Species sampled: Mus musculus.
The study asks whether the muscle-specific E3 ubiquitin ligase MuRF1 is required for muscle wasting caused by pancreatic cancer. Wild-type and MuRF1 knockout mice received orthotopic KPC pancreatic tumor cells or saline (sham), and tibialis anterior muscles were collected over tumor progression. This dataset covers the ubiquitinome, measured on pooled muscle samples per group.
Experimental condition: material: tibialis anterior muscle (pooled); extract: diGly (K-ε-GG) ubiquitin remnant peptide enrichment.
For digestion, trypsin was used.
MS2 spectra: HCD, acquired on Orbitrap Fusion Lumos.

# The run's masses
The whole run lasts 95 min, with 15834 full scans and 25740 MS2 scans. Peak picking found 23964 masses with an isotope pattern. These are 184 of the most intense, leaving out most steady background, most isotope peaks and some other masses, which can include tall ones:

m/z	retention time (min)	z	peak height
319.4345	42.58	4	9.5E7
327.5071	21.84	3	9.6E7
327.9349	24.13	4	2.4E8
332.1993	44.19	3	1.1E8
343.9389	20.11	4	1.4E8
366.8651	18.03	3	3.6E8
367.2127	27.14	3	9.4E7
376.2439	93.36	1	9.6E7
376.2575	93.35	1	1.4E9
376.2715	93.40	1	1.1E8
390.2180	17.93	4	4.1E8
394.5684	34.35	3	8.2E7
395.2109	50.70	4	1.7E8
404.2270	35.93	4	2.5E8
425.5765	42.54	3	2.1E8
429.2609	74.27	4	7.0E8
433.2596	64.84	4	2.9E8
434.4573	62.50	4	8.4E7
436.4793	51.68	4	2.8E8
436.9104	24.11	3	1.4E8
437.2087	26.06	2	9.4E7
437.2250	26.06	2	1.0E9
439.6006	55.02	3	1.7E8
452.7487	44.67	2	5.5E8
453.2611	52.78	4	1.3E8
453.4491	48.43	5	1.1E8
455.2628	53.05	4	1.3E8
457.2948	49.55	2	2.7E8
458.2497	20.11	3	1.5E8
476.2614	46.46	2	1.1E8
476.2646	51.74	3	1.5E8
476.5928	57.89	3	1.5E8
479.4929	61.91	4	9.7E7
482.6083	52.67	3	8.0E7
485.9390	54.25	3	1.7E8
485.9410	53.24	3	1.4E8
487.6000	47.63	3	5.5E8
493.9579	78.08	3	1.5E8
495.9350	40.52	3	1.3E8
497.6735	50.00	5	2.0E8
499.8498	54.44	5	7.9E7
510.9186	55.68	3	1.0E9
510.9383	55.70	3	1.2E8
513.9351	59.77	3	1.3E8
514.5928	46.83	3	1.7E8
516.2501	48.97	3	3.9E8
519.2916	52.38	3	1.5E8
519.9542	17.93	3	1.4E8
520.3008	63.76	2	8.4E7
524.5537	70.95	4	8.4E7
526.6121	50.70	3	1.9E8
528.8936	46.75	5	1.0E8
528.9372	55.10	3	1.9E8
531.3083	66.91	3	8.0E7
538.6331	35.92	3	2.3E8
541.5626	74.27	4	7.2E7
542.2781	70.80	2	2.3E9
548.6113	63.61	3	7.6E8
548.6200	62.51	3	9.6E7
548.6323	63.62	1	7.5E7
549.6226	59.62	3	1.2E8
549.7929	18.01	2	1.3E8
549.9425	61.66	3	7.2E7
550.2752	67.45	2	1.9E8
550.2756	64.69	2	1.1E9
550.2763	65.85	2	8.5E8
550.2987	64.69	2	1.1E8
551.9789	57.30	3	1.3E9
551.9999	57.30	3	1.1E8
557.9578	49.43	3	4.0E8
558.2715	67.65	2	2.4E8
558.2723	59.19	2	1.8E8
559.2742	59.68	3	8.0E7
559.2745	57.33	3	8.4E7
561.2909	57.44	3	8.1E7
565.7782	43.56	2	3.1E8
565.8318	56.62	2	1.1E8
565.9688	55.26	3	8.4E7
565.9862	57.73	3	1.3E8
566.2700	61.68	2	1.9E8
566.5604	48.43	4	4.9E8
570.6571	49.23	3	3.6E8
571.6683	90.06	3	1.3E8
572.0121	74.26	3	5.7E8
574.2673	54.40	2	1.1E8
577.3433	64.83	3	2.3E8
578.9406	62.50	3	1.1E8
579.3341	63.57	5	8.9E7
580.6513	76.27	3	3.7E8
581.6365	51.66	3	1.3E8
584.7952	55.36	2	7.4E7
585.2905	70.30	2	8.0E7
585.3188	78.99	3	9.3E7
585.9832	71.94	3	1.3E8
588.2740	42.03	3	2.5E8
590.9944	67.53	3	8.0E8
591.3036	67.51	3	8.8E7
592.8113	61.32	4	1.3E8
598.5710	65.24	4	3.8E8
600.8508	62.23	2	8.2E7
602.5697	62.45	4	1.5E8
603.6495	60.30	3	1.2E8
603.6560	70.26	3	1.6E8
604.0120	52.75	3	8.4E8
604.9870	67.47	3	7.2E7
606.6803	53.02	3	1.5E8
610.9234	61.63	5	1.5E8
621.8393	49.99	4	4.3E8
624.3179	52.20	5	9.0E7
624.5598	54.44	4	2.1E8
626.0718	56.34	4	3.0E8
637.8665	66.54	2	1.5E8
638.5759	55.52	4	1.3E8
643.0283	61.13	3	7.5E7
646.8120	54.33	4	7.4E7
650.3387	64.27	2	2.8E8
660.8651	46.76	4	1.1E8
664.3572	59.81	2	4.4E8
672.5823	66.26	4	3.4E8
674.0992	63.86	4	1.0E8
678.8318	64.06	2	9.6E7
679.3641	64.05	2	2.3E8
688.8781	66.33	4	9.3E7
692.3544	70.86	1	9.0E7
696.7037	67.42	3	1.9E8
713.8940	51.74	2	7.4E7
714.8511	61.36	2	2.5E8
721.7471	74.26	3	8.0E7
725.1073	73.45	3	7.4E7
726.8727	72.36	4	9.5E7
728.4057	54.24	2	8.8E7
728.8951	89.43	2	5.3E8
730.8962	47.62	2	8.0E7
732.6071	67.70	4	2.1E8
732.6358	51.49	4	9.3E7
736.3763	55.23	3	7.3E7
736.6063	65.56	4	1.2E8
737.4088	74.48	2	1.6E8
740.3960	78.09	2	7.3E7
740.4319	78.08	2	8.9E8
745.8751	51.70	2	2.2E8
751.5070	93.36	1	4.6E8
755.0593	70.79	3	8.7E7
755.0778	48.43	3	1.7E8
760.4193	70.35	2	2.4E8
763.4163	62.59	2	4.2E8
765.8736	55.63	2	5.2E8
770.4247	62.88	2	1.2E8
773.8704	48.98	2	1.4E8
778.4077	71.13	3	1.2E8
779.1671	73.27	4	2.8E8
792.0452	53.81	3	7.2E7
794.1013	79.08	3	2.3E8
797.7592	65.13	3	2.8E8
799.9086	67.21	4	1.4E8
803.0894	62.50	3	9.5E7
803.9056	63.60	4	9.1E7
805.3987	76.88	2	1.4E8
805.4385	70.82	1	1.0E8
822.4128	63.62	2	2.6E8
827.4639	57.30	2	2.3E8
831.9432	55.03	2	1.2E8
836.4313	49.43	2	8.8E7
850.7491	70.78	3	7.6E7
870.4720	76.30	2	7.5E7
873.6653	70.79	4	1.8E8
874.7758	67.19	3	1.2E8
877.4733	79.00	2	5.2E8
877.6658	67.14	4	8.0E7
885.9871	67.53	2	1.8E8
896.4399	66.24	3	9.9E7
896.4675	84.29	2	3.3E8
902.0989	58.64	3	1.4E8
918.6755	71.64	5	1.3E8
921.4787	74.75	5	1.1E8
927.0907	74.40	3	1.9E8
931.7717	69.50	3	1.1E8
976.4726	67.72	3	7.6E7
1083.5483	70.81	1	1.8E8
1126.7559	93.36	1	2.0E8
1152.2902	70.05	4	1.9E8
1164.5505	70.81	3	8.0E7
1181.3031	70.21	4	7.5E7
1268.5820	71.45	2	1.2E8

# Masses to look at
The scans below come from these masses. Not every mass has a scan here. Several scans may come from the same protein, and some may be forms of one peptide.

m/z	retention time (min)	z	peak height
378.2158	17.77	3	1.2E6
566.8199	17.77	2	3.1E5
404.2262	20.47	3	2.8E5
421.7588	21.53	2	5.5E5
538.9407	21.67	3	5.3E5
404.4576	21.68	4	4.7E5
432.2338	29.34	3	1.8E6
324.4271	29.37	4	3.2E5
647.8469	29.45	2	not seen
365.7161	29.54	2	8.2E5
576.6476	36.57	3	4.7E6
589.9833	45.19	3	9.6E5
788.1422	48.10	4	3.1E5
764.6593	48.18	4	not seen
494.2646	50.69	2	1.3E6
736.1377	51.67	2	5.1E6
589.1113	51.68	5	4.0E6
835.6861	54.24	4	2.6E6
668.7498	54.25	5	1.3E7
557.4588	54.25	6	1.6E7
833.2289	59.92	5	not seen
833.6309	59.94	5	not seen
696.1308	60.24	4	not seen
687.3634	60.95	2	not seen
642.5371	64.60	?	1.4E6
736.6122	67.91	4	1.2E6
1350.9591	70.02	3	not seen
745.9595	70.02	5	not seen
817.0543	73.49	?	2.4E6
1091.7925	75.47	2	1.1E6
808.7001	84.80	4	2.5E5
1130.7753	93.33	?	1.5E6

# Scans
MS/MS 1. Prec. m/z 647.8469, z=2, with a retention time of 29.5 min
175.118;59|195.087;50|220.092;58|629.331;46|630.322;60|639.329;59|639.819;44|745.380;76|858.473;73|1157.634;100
Potential peptides:
  HGK[+114.0429]LAELEQR - 99%
Protein: Vesicle-associated membrane protein 5 (Vamp5, Q9Z2P8)
Peak labels: 1157.63 [y9]; 745.38 [y6]; 858.47 [y7]; 175.12 [y1]; 639.33 [precursor-NH3 2+]; 195.09 [b2]

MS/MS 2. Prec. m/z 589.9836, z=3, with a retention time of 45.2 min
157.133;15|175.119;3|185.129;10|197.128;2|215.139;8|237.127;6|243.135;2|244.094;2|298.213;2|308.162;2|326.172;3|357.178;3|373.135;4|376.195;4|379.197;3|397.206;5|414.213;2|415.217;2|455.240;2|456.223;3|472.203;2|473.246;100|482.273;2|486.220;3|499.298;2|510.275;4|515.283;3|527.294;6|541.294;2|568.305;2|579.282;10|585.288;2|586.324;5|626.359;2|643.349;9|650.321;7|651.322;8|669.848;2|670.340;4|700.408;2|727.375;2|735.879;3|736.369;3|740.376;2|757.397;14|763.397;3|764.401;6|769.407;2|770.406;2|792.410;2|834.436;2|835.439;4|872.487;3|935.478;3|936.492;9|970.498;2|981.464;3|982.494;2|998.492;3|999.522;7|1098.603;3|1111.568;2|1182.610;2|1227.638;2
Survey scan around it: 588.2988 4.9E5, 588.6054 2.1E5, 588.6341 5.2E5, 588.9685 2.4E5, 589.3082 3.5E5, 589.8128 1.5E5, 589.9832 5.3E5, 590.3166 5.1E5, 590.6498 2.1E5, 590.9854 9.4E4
Potential peptides:
  ALIDQEVK[+114.0429]NGIPSNR - 99%
Protein: Acyl-protein thioesterase 1 (Lypla1, P97823)
Peak labels: 473.25 [y4]; 157.13 [a2]; 757.40 [y7]; 185.13 [b2]; 643.35 [y6]; 999.52 [y8]; 237.13 [y4 2+]; 527.29 [int(K[+114.0429]NGI)]; 586.32 [y5]; 373.14 [int(DQE)]; 670.34 [b6]; 376.20 [y3]; 456.22 [y4-NH3]; 357.18 [int(IDQ)]; 1098.60 [y9]; 486.22 [int(IDQE)]; 379.20 [y7 2+]; 175.12 [y1]; 735.88 [y12 2+]; 472.20 [int(DQEV)]; 982.49 [y8-NH3]; 244.09 [int(DQ)]; 792.41 [y13 2+]; 298.21 [b3]; 1182.61 [b10]; 669.85 [y11-NH3 2+]; 770.41 [b7 13C]; 769.41 [b7]; 740.38 [y7-NH3]; 455.24 [y4-H2O]; 1227.64 [y10]; 541.29 [b5]
Probable co-eluting peptide: EITALAPSTM[+15.9949]K, 2+, precursor 589.31. Ions: 243.14 [b2]; 415.22 [b4]; 579.28 [y5]; 650.32 [y6]; 763.40 [y7]; 834.44 [y8]

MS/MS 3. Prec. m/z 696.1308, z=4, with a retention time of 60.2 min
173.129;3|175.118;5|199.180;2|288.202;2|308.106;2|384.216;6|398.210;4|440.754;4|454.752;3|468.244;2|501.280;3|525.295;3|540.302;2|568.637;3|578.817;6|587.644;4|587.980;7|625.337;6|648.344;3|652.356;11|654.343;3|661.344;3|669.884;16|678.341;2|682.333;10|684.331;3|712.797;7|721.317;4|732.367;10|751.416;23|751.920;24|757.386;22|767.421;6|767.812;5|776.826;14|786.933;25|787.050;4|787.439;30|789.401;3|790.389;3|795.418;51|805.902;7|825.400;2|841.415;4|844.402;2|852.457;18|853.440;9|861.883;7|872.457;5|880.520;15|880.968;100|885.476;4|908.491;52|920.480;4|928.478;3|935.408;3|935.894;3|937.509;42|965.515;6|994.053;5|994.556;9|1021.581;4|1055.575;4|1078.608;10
Potential peptides:
  FGRYSALIIGMAYGAKRYSYLKPR - 90%
Protein: ATP synthase F(0) complex subunit e, mitochondrial (Atp5me, Q06185)
Peak labels: 880.97 [y15 2+]; 908.49 [b8]; 795.42 [b7]; 937.51 [y16 2+]; 787.44 [y13 2+ 13C]; 786.93 [y13 2+]; 751.92 [y12 2+ 13C]; 751.42 [y12 2+]; 852.46 [y14 2+]; 669.88 [y11 2+]; 682.33 [b6]; 1078.61 [b10]; 994.56 [y17 2+ 13C]; 587.98 [y15 3+ 13C]; 767.42 [a7]; 625.34 [y16 3+]; 994.05 [y17 2+]; 872.46 [y15-NH3 2+]; 175.12 [y1]; 587.64 [y15 3+]; 398.21 [b7 2+]; 1021.58 [b9]; 568.64 [y14 3+]; 454.75 [b8 2+]; 501.28 [y12 3+]

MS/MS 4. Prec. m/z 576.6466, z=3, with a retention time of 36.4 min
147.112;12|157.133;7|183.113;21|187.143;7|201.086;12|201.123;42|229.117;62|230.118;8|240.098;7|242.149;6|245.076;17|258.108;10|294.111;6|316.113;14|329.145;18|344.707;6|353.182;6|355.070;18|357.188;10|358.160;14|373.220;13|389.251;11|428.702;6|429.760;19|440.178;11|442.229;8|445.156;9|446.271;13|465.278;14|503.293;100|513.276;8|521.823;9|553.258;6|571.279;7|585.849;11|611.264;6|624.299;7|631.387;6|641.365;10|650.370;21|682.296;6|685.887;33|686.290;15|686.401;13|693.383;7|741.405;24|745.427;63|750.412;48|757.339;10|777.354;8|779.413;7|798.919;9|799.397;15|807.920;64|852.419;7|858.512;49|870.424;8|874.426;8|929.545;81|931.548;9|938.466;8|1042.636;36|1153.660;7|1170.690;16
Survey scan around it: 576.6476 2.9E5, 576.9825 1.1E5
Potential peptides:
  LDEEIAQKNNALKK[+114.0429] - 45%
  LDEEIAQKNNALK[+114.0429]K - 35%
Protein: Myosin-11 (Myh11, O08638)
Peak labels for the first candidate: 929.55 [y7]; 807.92 [y13 2+]; 229.12 [b2]; 750.41 [y12 2+]; 201.12 [a2]; 685.89 [y11 2+]; 741.41 [y12-H2O 2+]; 799.40 [b7]; 465.28 [y7 2+]; 358.16 [b3]; 389.25 [y2]; 357.19 [int(KNN)]; 798.92 [y13-H2O 2+]; 442.23 [int(EIAQ)]

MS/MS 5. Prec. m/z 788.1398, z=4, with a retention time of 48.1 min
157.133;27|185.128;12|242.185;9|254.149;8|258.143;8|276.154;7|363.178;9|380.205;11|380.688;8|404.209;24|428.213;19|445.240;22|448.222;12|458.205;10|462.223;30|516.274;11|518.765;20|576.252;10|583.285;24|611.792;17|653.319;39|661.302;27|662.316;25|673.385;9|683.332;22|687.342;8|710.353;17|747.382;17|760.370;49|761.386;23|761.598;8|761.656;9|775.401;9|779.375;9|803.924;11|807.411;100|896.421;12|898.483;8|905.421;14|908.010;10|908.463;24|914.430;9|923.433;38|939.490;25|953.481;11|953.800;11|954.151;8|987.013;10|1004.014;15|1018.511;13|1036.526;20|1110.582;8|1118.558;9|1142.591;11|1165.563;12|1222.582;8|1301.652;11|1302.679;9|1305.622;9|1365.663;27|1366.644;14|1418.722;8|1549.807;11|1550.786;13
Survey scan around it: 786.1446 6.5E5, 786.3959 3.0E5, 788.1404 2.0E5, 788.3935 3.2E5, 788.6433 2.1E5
Potential peptides: no confident match

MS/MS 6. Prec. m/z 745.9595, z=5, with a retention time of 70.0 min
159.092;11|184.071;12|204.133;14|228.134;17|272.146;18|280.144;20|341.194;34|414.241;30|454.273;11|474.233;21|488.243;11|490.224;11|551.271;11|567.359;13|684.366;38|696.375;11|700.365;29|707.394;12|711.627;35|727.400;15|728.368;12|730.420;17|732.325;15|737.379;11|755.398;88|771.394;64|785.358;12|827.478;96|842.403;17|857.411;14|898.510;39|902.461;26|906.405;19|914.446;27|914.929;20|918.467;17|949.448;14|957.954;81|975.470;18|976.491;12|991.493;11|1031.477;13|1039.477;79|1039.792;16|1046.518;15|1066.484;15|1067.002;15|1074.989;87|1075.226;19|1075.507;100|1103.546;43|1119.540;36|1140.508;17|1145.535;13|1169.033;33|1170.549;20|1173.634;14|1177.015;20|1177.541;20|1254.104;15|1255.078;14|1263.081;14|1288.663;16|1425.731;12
Potential peptides:
  RM[+15.9949]WPLAFGSGVGLGMAYSNC[+57.0215]QHDFQAPYLLHGK at M+1 - 55%
  RMWPLAFGSGVGLGM[+15.9949]AYSNC[+57.0215]QHDFQAPYLLHGK at M+1 - 25%
  RMW[+15.9949]PLAFGSGVGLGMAYSNC[+57.0215]QHDFQAPYLLHGK at M+1 - 10%
  RMWP[+15.9949]LAFGSGVGLGMAYSNC[+57.0215]QHDFQAPYLLHGK at M+1 - 5%
Protein: MICOS complex subunit Mic10 (Micos10, Q7TNS2)
Peak labels for the first candidate: 827.48 [y7]; 1074.99 [y18 2+]; 957.95 [y16 2+]; 1039.48 [y17 2+]; 771.39 [b6]; 898.51 [y8]; 1119.54 [b10]; 341.19 [y3]; 1169.03 [y20 2+]; 414.24 [y7 2+]; 700.37 [b5]; 914.45 [y15 2+]; 975.47 [b8]; 1140.51 [y19 2+]; 918.47 [b7]; 228.13 [int(GLG)]; 730.42 [y6]; 1288.66 [y11]; 1066.48 [y18-NH3 2+]; 1254.10 [y22 2+]; 949.45 [b18 2+]; 857.41 [y14 2+]; 204.13 [y2]; 1173.63 [y10]; 567.36 [y5]; 707.39 [b6-CH4SO]; 1425.73 [y12]; 454.27 [y4]; 490.22 [b3]; 159.09 [Imm-W]; 488.24 [b8 2+]; 551.27 [b10-H2O 2+]

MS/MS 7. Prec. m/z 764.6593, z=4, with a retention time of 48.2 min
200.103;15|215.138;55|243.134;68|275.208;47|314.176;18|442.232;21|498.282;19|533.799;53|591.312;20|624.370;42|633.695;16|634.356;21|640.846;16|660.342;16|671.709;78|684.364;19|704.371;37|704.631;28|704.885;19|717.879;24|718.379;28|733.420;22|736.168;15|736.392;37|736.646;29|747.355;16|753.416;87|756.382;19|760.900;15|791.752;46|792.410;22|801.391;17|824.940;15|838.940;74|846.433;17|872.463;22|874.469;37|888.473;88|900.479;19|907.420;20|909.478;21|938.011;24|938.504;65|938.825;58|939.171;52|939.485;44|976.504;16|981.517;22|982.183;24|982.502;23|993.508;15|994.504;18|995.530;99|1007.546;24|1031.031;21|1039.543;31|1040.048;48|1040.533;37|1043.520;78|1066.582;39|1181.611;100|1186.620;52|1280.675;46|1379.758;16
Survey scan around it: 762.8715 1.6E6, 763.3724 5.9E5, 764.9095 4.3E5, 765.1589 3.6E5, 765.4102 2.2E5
Potential peptides: none found

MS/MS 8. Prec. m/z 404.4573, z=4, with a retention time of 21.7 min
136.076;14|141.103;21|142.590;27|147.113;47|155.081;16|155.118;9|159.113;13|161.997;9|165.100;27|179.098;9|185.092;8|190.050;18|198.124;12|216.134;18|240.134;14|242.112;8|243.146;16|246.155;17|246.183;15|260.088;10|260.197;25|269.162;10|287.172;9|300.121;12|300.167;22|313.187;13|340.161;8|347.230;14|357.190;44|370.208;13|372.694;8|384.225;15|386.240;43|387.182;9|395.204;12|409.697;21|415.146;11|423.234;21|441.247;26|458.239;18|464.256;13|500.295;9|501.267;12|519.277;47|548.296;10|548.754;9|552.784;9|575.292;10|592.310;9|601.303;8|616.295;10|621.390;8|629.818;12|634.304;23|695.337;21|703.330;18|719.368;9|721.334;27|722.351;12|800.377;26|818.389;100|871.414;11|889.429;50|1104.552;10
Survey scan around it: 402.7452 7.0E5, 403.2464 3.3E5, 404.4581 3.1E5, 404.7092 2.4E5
Potential peptides:
  NK[+114.0429]GPSKAPSDDGSLK - 99%
Protein: Unconventional myosin-XVIIIa (Myo18a, Q9JMH9)
Peak labels: 818.39 [y8]; 889.43 [y9]; 519.28 [y5]; 147.11 [y1]; 357.19 [b2]; 386.24 [y4-H2O]; 721.33 [y7]; 800.38 [y8-H2O]; 260.20 [y2]; 634.30 [y6]; 300.17 [int(K[+114.0429]G)]; 409.70 [y8 2+]; 216.13 [int(SK)]; 703.33 [y7-H2O]; 155.08 [int(GP)]; 384.23 [int(PSKA)]; 347.23 [y3]; 313.19 [int(PSK)]; 370.21 [int(GPSK)]; 629.82 [y13 2+]; 300.12 [int(PSD)]; 198.12 [int(SK-H2O)]; 501.27 [y5-H2O]; 871.41 [y9-H2O]; 415.15 [int(PSDD)]; 1104.55 [y11]; 260.09 [int(DGS)]; 269.16 [int(SKA-H2O)]; 616.30 [y6-H2O]; 552.78 [y11 2+]; 287.17 [int(SKA)]; 179.10 [b2 2+]; 601.30 [y12 2+]; 185.09 [int(PS)]; 340.16 [b2-NH3]; 242.11 [int(GPS)]

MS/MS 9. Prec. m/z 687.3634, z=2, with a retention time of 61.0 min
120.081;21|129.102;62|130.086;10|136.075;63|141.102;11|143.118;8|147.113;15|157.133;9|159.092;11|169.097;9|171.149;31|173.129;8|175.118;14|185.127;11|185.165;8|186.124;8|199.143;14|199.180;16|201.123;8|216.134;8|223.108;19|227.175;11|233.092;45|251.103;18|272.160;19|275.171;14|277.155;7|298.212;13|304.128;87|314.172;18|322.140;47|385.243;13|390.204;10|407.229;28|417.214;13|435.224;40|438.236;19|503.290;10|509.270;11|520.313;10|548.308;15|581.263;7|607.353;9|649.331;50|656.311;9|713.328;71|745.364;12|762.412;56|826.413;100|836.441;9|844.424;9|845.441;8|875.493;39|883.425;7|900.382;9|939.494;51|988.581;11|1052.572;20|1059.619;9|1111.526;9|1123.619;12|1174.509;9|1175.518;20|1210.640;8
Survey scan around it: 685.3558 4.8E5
Potential peptides:
  YSALIIGM[+15.9949]AYGAK - 99%
Protein: ATP synthase F(0) complex subunit e, mitochondrial (Atp5me, Q06185)
Peak labels: 826.41 [y8]; 304.13 [b3-H2O]; 713.33 [y7]; 136.08 [Imm-Y]; 129.10 [y1-H2O]; 762.41 [y8-CH4SO]; 939.49 [y9]; 649.33 [y7-CH4SO]; 322.14 [b3]; 233.09 [b2-H2O]; 435.22 [b4]; 875.49 [y9-CH4SO]; 407.23 [a4]; 1052.57 [y10]; 438.24 [y4]; 272.16 [int(SAL)]; 223.11 [a2]; 251.10 [b2]; 199.18 [int(LI-CO)]; 147.11 [y1]; 548.31 [b5]; 275.17 [y3]; 385.24 [int(SALI)]; 417.21 [b4-H2O]; 298.21 [int(ALI)]; 1123.62 [y11]; 227.18 [int(LI)]; 509.27 [y5]; 185.13 [int(AL)]; 988.58 [y10-CH4SO]; 130.09 [y1-NH3]; 520.31 [a5]; 157.13 [int(AL-CO)]; 656.31 [y6]; 1059.62 [y11-CH4SO]; 201.12 [y2-NH3]; 1210.64 [y12]

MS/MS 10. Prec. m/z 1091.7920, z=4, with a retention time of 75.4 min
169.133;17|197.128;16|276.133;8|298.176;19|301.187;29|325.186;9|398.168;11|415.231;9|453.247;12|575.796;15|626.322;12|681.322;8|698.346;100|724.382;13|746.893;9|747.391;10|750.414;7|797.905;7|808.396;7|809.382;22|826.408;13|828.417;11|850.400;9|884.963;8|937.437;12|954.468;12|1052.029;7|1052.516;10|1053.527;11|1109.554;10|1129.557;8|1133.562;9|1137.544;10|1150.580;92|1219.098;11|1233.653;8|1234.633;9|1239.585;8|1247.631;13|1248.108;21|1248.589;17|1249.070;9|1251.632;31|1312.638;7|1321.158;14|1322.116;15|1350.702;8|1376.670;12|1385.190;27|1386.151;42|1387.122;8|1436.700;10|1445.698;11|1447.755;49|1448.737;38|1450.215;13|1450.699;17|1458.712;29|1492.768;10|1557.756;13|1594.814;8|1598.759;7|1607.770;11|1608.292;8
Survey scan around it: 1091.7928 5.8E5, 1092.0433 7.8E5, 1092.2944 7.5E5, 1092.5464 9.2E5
Potential peptides:
  KQTRPISFFQC[+57.0215]VYLNGYNGYGFQFPVTPVQQPGENPGK at M+1 - 90%
Protein: Triadin (Trdn, E9Q9K5)
Peak labels: 698.35 [y7]; 1150.58 [y11]; 1447.76 [y14]; 1251.63 [y12]; 301.19 [y3]; 1458.71 [b24 2+]; 1385.19 [b23 2+]; 809.38 [y8-NH3]; 298.18 [int(PIS)]; 169.13 [int(PV-CO)]; 197.13 [int(PV)]; 575.80 [y11 2+]; 1321.16 [b22 2+]; 826.41 [y8]; 1450.22 [b24-NH3 2+]; 724.38 [y14 2+]; 937.44 [y9-NH3]; 954.47 [y9]; 626.32 [y12 2+]; 1376.67 [b11-NH3]; 453.25 [int(PVQQ)]; 1053.53 [y10]; 828.42 [b13 2+]; 398.17 [int(PGEN)]; 1219.10 [b20 2+]; 1137.54 [b19 2+]; 1492.77 [b12]; 747.39 [b12 2+ 13C]; 746.89 [b12 2+]; 325.19 [int(PVQ)]; 415.23 [y4]; 1133.56 [y11-NH3]; 1594.81 [y15]; 1350.70 [y13]; 884.96 [b14 2+]; 1233.65 [b10]; 276.13 [int(FQ)]; 681.32 [y7-NH3]; 1598.76 [b27-NH3 2+]; 797.91 [y15 2+]; 1312.64 [b22-NH3 2+]; 1052.03 [b17 2+]; 808.40 [y8-H2O]

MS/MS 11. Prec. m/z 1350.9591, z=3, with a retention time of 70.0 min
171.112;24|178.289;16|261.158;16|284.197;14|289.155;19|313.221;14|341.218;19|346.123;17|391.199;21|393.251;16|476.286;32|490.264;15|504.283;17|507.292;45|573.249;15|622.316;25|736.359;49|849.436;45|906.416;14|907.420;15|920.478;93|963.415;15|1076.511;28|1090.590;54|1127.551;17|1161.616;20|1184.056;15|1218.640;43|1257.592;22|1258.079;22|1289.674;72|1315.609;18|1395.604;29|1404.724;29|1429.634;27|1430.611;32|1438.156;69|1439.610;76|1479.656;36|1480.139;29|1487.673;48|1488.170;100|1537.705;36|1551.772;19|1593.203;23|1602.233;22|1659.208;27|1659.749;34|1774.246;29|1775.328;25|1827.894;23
Potential peptides: not identified
Some peaks fit a peptide that may have been co-isolated: GILGYTEDQVVSC[+57.0215]DFNSNSHSSTFDAGAGIALNDNFVK, 3+, precursor 1350.62. Ions: 171.11 [b2]; 284.20 [b3]; 341.22 [b4]; 393.25 [y3]; 504.28 [b5]; 507.29 [y4]; 622.32 [y5]; 736.36 [y6]; 920.48 [y8]; 1090.59 [y10]; 1218.64 [y12]; 1551.77 [y15]

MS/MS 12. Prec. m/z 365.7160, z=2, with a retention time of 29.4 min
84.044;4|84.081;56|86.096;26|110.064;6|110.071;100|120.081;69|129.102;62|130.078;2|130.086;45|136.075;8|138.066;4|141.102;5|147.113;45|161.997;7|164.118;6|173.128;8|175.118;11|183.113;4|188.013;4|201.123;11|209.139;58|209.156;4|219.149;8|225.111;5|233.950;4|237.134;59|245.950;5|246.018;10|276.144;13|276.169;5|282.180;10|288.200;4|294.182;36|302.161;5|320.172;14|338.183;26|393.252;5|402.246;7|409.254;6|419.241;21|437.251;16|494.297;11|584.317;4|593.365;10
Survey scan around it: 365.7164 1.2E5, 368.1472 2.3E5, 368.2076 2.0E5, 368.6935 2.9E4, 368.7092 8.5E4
Potential peptides: no reliable match

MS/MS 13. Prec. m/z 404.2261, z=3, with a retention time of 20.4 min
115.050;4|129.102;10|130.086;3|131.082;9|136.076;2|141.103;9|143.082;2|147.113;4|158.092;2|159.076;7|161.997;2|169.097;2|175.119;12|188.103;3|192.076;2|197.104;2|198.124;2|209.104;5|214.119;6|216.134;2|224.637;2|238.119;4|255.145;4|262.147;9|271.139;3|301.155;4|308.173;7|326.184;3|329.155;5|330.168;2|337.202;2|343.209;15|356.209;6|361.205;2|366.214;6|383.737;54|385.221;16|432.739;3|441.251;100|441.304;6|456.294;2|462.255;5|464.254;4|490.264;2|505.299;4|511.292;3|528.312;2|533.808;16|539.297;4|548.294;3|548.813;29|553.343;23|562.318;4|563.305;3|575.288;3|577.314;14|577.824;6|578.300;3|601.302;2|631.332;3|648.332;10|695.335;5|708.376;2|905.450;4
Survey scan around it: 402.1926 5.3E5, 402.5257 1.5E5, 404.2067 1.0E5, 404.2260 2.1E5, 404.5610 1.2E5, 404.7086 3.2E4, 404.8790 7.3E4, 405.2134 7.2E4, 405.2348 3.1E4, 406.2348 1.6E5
Potential peptides:
  SK[+114.0429]DGRPLPAR - 99%
Protein: Lysosomal cobalamin transport escort protein LMBD1 (Lmbrd1, Q8K0B2)
Peak labels: 441.25 [y8 2+]; 383.74 [y7 2+]; 553.34 [y5]; 343.21 [y3]; 175.12 [y1]; 141.10 [int(PA-CO)]; 329.16 [int(DGR)]; 562.32 [y9 2+]; 432.74 [y8-NH3 2+]; 326.18 [y3-NH3]; 158.09 [y1-NH3]; 169.10 [int(PA)]; 456.29 [y4]

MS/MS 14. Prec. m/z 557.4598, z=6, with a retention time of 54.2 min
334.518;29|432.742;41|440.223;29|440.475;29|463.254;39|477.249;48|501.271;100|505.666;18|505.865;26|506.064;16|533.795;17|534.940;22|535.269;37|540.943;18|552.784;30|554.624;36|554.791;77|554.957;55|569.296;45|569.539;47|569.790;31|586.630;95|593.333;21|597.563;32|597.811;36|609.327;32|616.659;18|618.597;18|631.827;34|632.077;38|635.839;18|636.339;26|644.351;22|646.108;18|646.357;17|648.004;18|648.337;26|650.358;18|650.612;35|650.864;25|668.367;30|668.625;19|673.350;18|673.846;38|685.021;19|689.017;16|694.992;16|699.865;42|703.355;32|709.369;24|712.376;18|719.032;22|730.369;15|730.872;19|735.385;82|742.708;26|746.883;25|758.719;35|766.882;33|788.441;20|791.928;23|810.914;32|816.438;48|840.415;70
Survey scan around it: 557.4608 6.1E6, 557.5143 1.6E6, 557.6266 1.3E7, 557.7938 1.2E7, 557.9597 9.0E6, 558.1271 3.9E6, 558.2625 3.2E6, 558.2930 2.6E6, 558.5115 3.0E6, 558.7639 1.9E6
Potential peptides:
  YSRPAQLHIGFQALHQFC[+57.0215]ALHNQPPRPR - 99%
Protein: Ubiquitin-like modifier-activating enzyme 1 (Uba1, Q02053)
Peak labels: 501.27 [y8 2+]; 586.63 [y14 3+]; 735.39 [b13 2+]; 554.79 [precursor-NH3 6+ 13C]; 554.96 [precursor-NH3 6+ 13C2]; 816.44 [b7]; 477.25 [b8 2+]; 699.87 [b12 2+]; 432.74 [y7 2+]; 554.62 [precursor-NH3 6+]; 758.72 [y19 3+]; 810.91 [y13 2+]; 703.36 [b6]; 334.52 [y8 3+]; 636.34 [b11 2+ 13C]; 742.71 [b19 3+]; 648.34 [y16 3+ 13C]; 746.88 [y12 2+]; 791.93 [b14 2+]; 719.03 [b18 3+]; 593.33 [y10 2+]; 788.44 [a7]; 673.35 [y11 2+]; 648.00 [y16 3+]; 616.66 [b16 3+]; 540.94 [y13 3+]; 635.84 [b11 2+]; 533.80 [b9 2+]

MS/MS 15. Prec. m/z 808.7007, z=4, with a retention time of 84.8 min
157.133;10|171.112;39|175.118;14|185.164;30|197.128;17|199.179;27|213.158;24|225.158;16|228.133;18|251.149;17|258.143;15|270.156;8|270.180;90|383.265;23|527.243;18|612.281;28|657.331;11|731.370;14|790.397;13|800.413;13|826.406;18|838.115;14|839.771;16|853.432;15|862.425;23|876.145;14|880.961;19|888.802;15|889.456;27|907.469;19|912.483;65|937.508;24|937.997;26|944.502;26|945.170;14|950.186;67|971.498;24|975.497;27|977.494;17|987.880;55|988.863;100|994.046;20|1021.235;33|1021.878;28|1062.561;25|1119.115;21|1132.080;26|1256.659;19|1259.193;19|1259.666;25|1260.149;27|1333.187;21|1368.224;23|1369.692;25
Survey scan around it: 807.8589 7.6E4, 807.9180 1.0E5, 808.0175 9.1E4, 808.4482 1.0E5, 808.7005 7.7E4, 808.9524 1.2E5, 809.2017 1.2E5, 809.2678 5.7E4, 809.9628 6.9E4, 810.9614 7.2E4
Potential peptides: not identified

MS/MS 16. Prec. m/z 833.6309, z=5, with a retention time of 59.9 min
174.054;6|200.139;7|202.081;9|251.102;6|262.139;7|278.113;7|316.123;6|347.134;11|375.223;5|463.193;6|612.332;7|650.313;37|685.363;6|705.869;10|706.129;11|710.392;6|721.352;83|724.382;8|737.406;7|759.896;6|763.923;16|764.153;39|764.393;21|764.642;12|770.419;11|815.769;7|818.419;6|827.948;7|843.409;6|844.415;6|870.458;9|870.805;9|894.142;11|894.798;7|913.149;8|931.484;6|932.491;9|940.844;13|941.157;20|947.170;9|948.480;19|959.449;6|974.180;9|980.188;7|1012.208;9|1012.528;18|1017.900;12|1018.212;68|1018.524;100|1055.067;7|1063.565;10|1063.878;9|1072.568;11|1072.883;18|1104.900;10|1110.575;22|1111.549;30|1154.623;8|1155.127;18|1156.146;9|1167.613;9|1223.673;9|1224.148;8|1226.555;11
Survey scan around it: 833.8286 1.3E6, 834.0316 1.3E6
Potential peptides:
  SNNFQKPKPTKGKAEAHFSLVHYAGTVDYNITGWLDK at M+2 - 85%
Protein: Myosin-8 (Myh8, P13542)
Peak labels: 1018.52 [b28 3+]; 1072.88 [b29 3+]; 763.92 [b14 2+]; 932.49 [b17 2+]; 202.08 [b2]; 1224.15 [b22 2+]; 262.14 [y2]; 980.19 [b27 3+]; 463.19 [b4]; 316.12 [b3]; 375.22 [y3]

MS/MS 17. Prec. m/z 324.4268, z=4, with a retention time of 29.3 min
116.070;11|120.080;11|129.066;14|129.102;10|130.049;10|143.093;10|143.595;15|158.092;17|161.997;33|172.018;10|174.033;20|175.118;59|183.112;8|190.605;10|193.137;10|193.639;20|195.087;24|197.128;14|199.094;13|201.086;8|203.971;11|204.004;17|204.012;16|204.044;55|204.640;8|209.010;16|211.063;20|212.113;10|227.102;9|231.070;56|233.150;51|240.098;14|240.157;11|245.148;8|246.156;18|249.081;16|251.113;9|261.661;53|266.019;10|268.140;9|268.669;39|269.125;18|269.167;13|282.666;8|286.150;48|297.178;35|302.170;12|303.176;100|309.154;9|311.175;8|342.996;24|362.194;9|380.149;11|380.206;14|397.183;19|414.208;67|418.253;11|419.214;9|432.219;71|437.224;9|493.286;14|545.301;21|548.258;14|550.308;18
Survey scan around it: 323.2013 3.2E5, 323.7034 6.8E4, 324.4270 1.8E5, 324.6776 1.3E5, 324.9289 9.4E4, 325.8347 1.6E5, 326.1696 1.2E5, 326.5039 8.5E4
Potential peptides:
  HGK[+114.0429]LAELEQR - 99%
Protein: Vesicle-associated membrane protein 5 (Vamp5, Q9Z2P8)
Peak labels: 303.18 [y2]; 432.22 [y3]; 414.21 [y3-H2O]; 175.12 [y1]; 286.15 [y2-NH3]; 195.09 [b2]; 545.30 [y4]; 550.31 [b4]; 158.09 [y1-NH3]; 302.17 [b5-H2O 2+]; 437.22 [b3]; 419.21 [b3-H2O]; 311.18 [b5 2+]

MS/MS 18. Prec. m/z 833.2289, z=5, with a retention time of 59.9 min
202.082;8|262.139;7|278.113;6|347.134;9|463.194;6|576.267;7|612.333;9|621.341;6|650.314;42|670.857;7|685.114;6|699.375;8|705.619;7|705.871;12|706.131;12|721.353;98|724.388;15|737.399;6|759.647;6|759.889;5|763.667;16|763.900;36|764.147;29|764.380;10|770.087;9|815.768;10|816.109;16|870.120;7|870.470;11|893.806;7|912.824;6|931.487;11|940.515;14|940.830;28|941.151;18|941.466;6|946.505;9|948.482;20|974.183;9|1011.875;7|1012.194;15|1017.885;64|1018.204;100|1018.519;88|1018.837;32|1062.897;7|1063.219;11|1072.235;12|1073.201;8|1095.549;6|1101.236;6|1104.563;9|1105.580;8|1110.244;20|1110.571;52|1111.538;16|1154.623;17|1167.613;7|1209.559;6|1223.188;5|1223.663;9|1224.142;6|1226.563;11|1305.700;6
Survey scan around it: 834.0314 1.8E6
Potential peptides: no confident match

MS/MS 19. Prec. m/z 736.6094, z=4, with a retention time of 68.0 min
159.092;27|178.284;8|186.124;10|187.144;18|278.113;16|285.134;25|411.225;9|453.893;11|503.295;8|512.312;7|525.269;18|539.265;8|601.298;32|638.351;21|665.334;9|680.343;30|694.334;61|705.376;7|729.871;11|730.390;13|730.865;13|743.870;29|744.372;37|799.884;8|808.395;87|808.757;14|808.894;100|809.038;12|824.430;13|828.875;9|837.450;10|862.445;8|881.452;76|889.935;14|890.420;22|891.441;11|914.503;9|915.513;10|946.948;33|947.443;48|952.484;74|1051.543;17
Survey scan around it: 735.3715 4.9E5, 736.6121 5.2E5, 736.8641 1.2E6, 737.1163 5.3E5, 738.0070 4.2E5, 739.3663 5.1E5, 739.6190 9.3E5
Potential peptides:
  HFLLGHSHGTNWVEYNVAGWLNYTK - 90%
Protein: Unconventional myosin-XVIIIa (Myo18a, Q9JMH9)
Peak labels: 808.89 [b14 2+ 13C]; 808.40 [b14 2+]; 881.45 [y7]; 952.48 [y8]; 694.33 [b12 2+]; 947.44 [b16 2+ 13C]; 744.37 [b13 2+ 13C]; 946.95 [b16 2+]; 601.30 [b11 2+]; 743.87 [b13 2+]; 159.09 [Imm-W]; 285.13 [b2]; 638.35 [y5]; 525.27 [y4]; 1051.54 [y9]; 278.11 [int(YN)]; 889.94 [b15 2+]; 824.43 [y6]; 411.23 [y3]; 539.27 [b14 3+]; 799.88 [b14-NH3 2+]; 705.38 [b6]

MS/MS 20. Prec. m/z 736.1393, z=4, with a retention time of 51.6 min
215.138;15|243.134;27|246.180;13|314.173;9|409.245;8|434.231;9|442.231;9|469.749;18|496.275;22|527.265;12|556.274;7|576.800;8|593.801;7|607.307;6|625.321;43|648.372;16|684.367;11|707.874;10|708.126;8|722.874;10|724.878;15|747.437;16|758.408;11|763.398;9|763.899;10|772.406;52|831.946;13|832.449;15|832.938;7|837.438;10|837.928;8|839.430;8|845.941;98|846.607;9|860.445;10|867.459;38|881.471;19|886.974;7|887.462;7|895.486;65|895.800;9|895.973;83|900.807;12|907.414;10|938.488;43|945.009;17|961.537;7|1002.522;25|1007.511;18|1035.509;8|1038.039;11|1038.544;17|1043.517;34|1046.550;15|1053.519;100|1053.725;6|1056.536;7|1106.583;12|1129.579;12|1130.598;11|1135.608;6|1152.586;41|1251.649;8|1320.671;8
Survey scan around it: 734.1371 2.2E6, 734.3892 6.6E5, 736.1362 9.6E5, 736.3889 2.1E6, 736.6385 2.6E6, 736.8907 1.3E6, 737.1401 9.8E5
Potential peptides:
  IEAQNKPFDAKTSVFVAEPK[+114.0429]ESYVK at M+2 - 50%
  IEAQNKPFDAK[+114.0429]TSVFVAEPKESYVK at M+2 - 40%
Protein: Myosin-8 (Myh8, P13542)
Peak labels for the first candidate: 772.41 [b20 3+]; 625.32 [y5]; 867.46 [y6]; 1043.52 [b9]; 243.13 [b2]; 496.28 [y4]; 215.14 [a2]; 246.18 [y2]; 684.37 [b6]; 314.17 [b3]; 442.23 [b4]; 434.23 [y6 2+]; 409.25 [y3]; 556.27 [b5]; 607.31 [y5-H2O]

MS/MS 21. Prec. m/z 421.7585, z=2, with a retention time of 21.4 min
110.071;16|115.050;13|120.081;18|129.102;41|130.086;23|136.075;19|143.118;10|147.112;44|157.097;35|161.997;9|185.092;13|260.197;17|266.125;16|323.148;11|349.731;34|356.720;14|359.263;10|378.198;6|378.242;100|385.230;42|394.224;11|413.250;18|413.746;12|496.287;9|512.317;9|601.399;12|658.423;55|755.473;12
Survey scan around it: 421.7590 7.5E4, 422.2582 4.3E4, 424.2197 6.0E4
Potential peptides:
  SPGK[+114.0429]VLK - 99%
Protein: Triadin (Trdn, E9Q9K5)
Peak labels: 378.24 [y6 2+]; 658.42 [y5]; 147.11 [y1]; 129.10 [y1-H2O]; 157.10 [a2]; 130.09 [y1-NH3]; 413.25 [precursor-NH3 2+]; 260.20 [y2]; 185.09 [b2]; 755.47 [y6]; 601.40 [y4]; 359.26 [y3]; 512.32 [int(GK[+114.0429]VL)]; 496.29 [int(PGK[+114.0429]V)]

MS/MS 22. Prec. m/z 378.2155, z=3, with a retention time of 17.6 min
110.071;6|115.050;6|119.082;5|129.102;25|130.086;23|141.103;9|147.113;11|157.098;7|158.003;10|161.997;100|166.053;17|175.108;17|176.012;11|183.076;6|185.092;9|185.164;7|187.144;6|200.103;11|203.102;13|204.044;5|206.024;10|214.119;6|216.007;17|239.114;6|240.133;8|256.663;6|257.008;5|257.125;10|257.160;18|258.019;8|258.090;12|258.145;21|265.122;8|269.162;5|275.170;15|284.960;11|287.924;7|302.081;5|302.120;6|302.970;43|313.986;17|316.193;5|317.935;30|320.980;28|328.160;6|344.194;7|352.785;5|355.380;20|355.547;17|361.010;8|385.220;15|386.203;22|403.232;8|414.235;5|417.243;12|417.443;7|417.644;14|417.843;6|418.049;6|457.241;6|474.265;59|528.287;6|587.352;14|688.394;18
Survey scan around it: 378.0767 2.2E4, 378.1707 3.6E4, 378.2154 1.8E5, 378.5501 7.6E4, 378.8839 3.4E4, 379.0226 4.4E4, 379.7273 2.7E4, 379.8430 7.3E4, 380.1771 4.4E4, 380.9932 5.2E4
Potential peptides:
  TTK[+114.0429]TLAQQK - 99%
Protein: Vesicle-associated membrane protein 5 (Vamp5, Q9Z2P8)
Peak labels: 474.27 [y4]; 129.10 [y1-H2O]; 130.09 [y1-NH3]; 386.20 [y3-NH3]; 258.15 [y2-NH3]; 257.16 [y2-H2O]; 688.39 [y6]; 175.11 [a2]; 385.22 [y3-H2O]; 275.17 [y2]; 587.35 [y5]; 203.10 [b2]; 417.24 [a3]; 147.11 [y1]; 185.09 [b2-H2O]; 403.23 [y3]; 457.24 [y4-NH3]; 328.16 [int(AQQ)]; 528.29 [b4-H2O]; 214.12 [b3-H2O 2+]; 414.24 [int(TLAQ)]

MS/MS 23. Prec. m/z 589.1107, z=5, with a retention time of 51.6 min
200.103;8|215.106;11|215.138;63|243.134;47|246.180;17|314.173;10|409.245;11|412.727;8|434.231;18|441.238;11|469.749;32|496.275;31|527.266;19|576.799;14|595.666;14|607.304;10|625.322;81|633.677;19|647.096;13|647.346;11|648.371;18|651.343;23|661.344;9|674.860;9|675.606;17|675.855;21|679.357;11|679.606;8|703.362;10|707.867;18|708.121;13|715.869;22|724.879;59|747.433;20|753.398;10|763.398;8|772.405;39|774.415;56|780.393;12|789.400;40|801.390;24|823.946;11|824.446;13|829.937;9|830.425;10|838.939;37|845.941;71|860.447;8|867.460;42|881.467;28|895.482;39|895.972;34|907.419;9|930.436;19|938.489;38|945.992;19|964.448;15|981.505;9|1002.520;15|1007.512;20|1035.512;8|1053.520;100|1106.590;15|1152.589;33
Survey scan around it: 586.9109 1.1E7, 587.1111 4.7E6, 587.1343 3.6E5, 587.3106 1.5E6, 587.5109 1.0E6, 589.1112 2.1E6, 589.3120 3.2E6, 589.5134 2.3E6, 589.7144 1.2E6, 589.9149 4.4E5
Potential peptides:
  IEAQNKPFDAKTSVFVAEPK[+114.0429]ESYVK at M+2 - 90%
Protein: Myosin-8 (Myh8, P13542)
Peak labels: 625.32 [y5]; 215.14 [a2]; 243.13 [b2]; 867.46 [y6]; 772.41 [b20 3+]; 838.94 [b15 2+]; 496.28 [y4]; 715.87 [b13 2+]; 434.23 [y6 2+]; 246.18 [y2]; 409.25 [y3]; 607.30 [y5-H2O]; 314.17 [b3]; 830.43 [b15-NH3 2+]; 829.94 [b15-H2O 2+]; 763.40 [b7-H2O]

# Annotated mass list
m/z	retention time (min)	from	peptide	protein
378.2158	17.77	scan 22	TTK[+114.0429]TLAQQK	Vamp5
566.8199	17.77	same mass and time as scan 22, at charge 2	TTK[+114.0429]TLAQQK	Vamp5
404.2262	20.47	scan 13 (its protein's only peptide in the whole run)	SK[+114.0429]DGRPLPAR	Lmbrd1 (rests on one peptide)
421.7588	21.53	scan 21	SPGK[+114.0429]VLK	Trdn
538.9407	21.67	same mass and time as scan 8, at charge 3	NK[+114.0429]GPSKAPSDDGSLK	Myo18a
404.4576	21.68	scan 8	NK[+114.0429]GPSKAPSDDGSLK	Myo18a
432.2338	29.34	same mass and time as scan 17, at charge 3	HGK[+114.0429]LAELEQR	Vamp5
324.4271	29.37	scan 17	HGK[+114.0429]LAELEQR	Vamp5
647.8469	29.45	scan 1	HGK[+114.0429]LAELEQR	Vamp5
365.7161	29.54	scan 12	no label	-
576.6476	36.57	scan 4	LDEEIAQKNNALKK[+114.0429] (site uncertain)	Myh11
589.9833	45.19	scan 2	ALIDQEVK[+114.0429]NGIPSNR	Lypla1
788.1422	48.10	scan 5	no label	-
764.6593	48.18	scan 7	no label	-
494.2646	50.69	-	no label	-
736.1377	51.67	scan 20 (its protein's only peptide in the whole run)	IEAQNKPFDAKTSVFVAEPK[+114.0429]ESYVK at M+2 (site uncertain)	Myh8 (rests on one peptide)
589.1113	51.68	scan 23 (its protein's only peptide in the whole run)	IEAQNKPFDAKTSVFVAEPK[+114.0429]ESYVK at M+2	Myh8 (rests on one peptide)
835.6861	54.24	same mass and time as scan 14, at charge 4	YSRPAQLHIGFQALHQFC[+57.0215]ALHNQPPRPR	Uba1
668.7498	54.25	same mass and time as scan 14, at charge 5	YSRPAQLHIGFQALHQFC[+57.0215]ALHNQPPRPR	Uba1
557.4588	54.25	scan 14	YSRPAQLHIGFQALHQFC[+57.0215]ALHNQPPRPR	Uba1
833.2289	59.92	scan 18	no label	-
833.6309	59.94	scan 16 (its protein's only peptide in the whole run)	SNNFQKPKPTKGKAEAHFSLVHYAGTVDYNITGWLDK at M+2	Myh8 (rests on one peptide)
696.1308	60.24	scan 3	FGRYSALIIGMAYGAKRYSYLKPR	Atp5me
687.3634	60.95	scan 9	YSALIIGM[+15.9949]AYGAK	Atp5me
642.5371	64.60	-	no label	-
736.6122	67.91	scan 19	HFLLGHSHGTNWVEYNVAGWLNYTK	Myo18a
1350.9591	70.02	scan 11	no label	-
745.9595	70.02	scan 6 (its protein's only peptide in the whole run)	RM[+15.9949]WPLAFGSGVGLGMAYSNC[+57.0215]QHDFQAPYLLHGK at M+1 (site uncertain)	Micos10 (rests on one peptide)
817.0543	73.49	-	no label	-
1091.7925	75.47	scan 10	KQTRPISFFQC[+57.0215]VYLNGYNGYGFQFPVTPVQQPGENPGK at M+1	Trdn
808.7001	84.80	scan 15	no label	-
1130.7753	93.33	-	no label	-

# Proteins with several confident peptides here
- Scans 1, 17 and 22: 2 peptides of Vesicle-associated membrane protein 5 (Vamp5, Q9Z2P8). These scans cover residues 31-40 and 54-62 of its 102 residues.
- Scans 3 and 9: 2 peptides of ATP synthase F(0) complex subunit e, mitochondrial (Atp5me, Q06185). These scans cover residues 13-36 of its 71 residues.
- Scans 8 and 19: 2 peptides of Unconventional myosin-XVIIIa (Myo18a, Q9JMH9). These scans cover residues 922-946 and 1986-2000 of its 2050 residues.
- Scans 10 and 21: 2 peptides of Triadin (Trdn, E9Q9K5). These scans cover residues 27-33 and 645-682 of its 693 residues.
- Scans 16, 20 and 23: 2 peptides of Myosin-8 (Myh8, P13542). These scans cover residues 27-51 and 563-599 of its 1937 residues.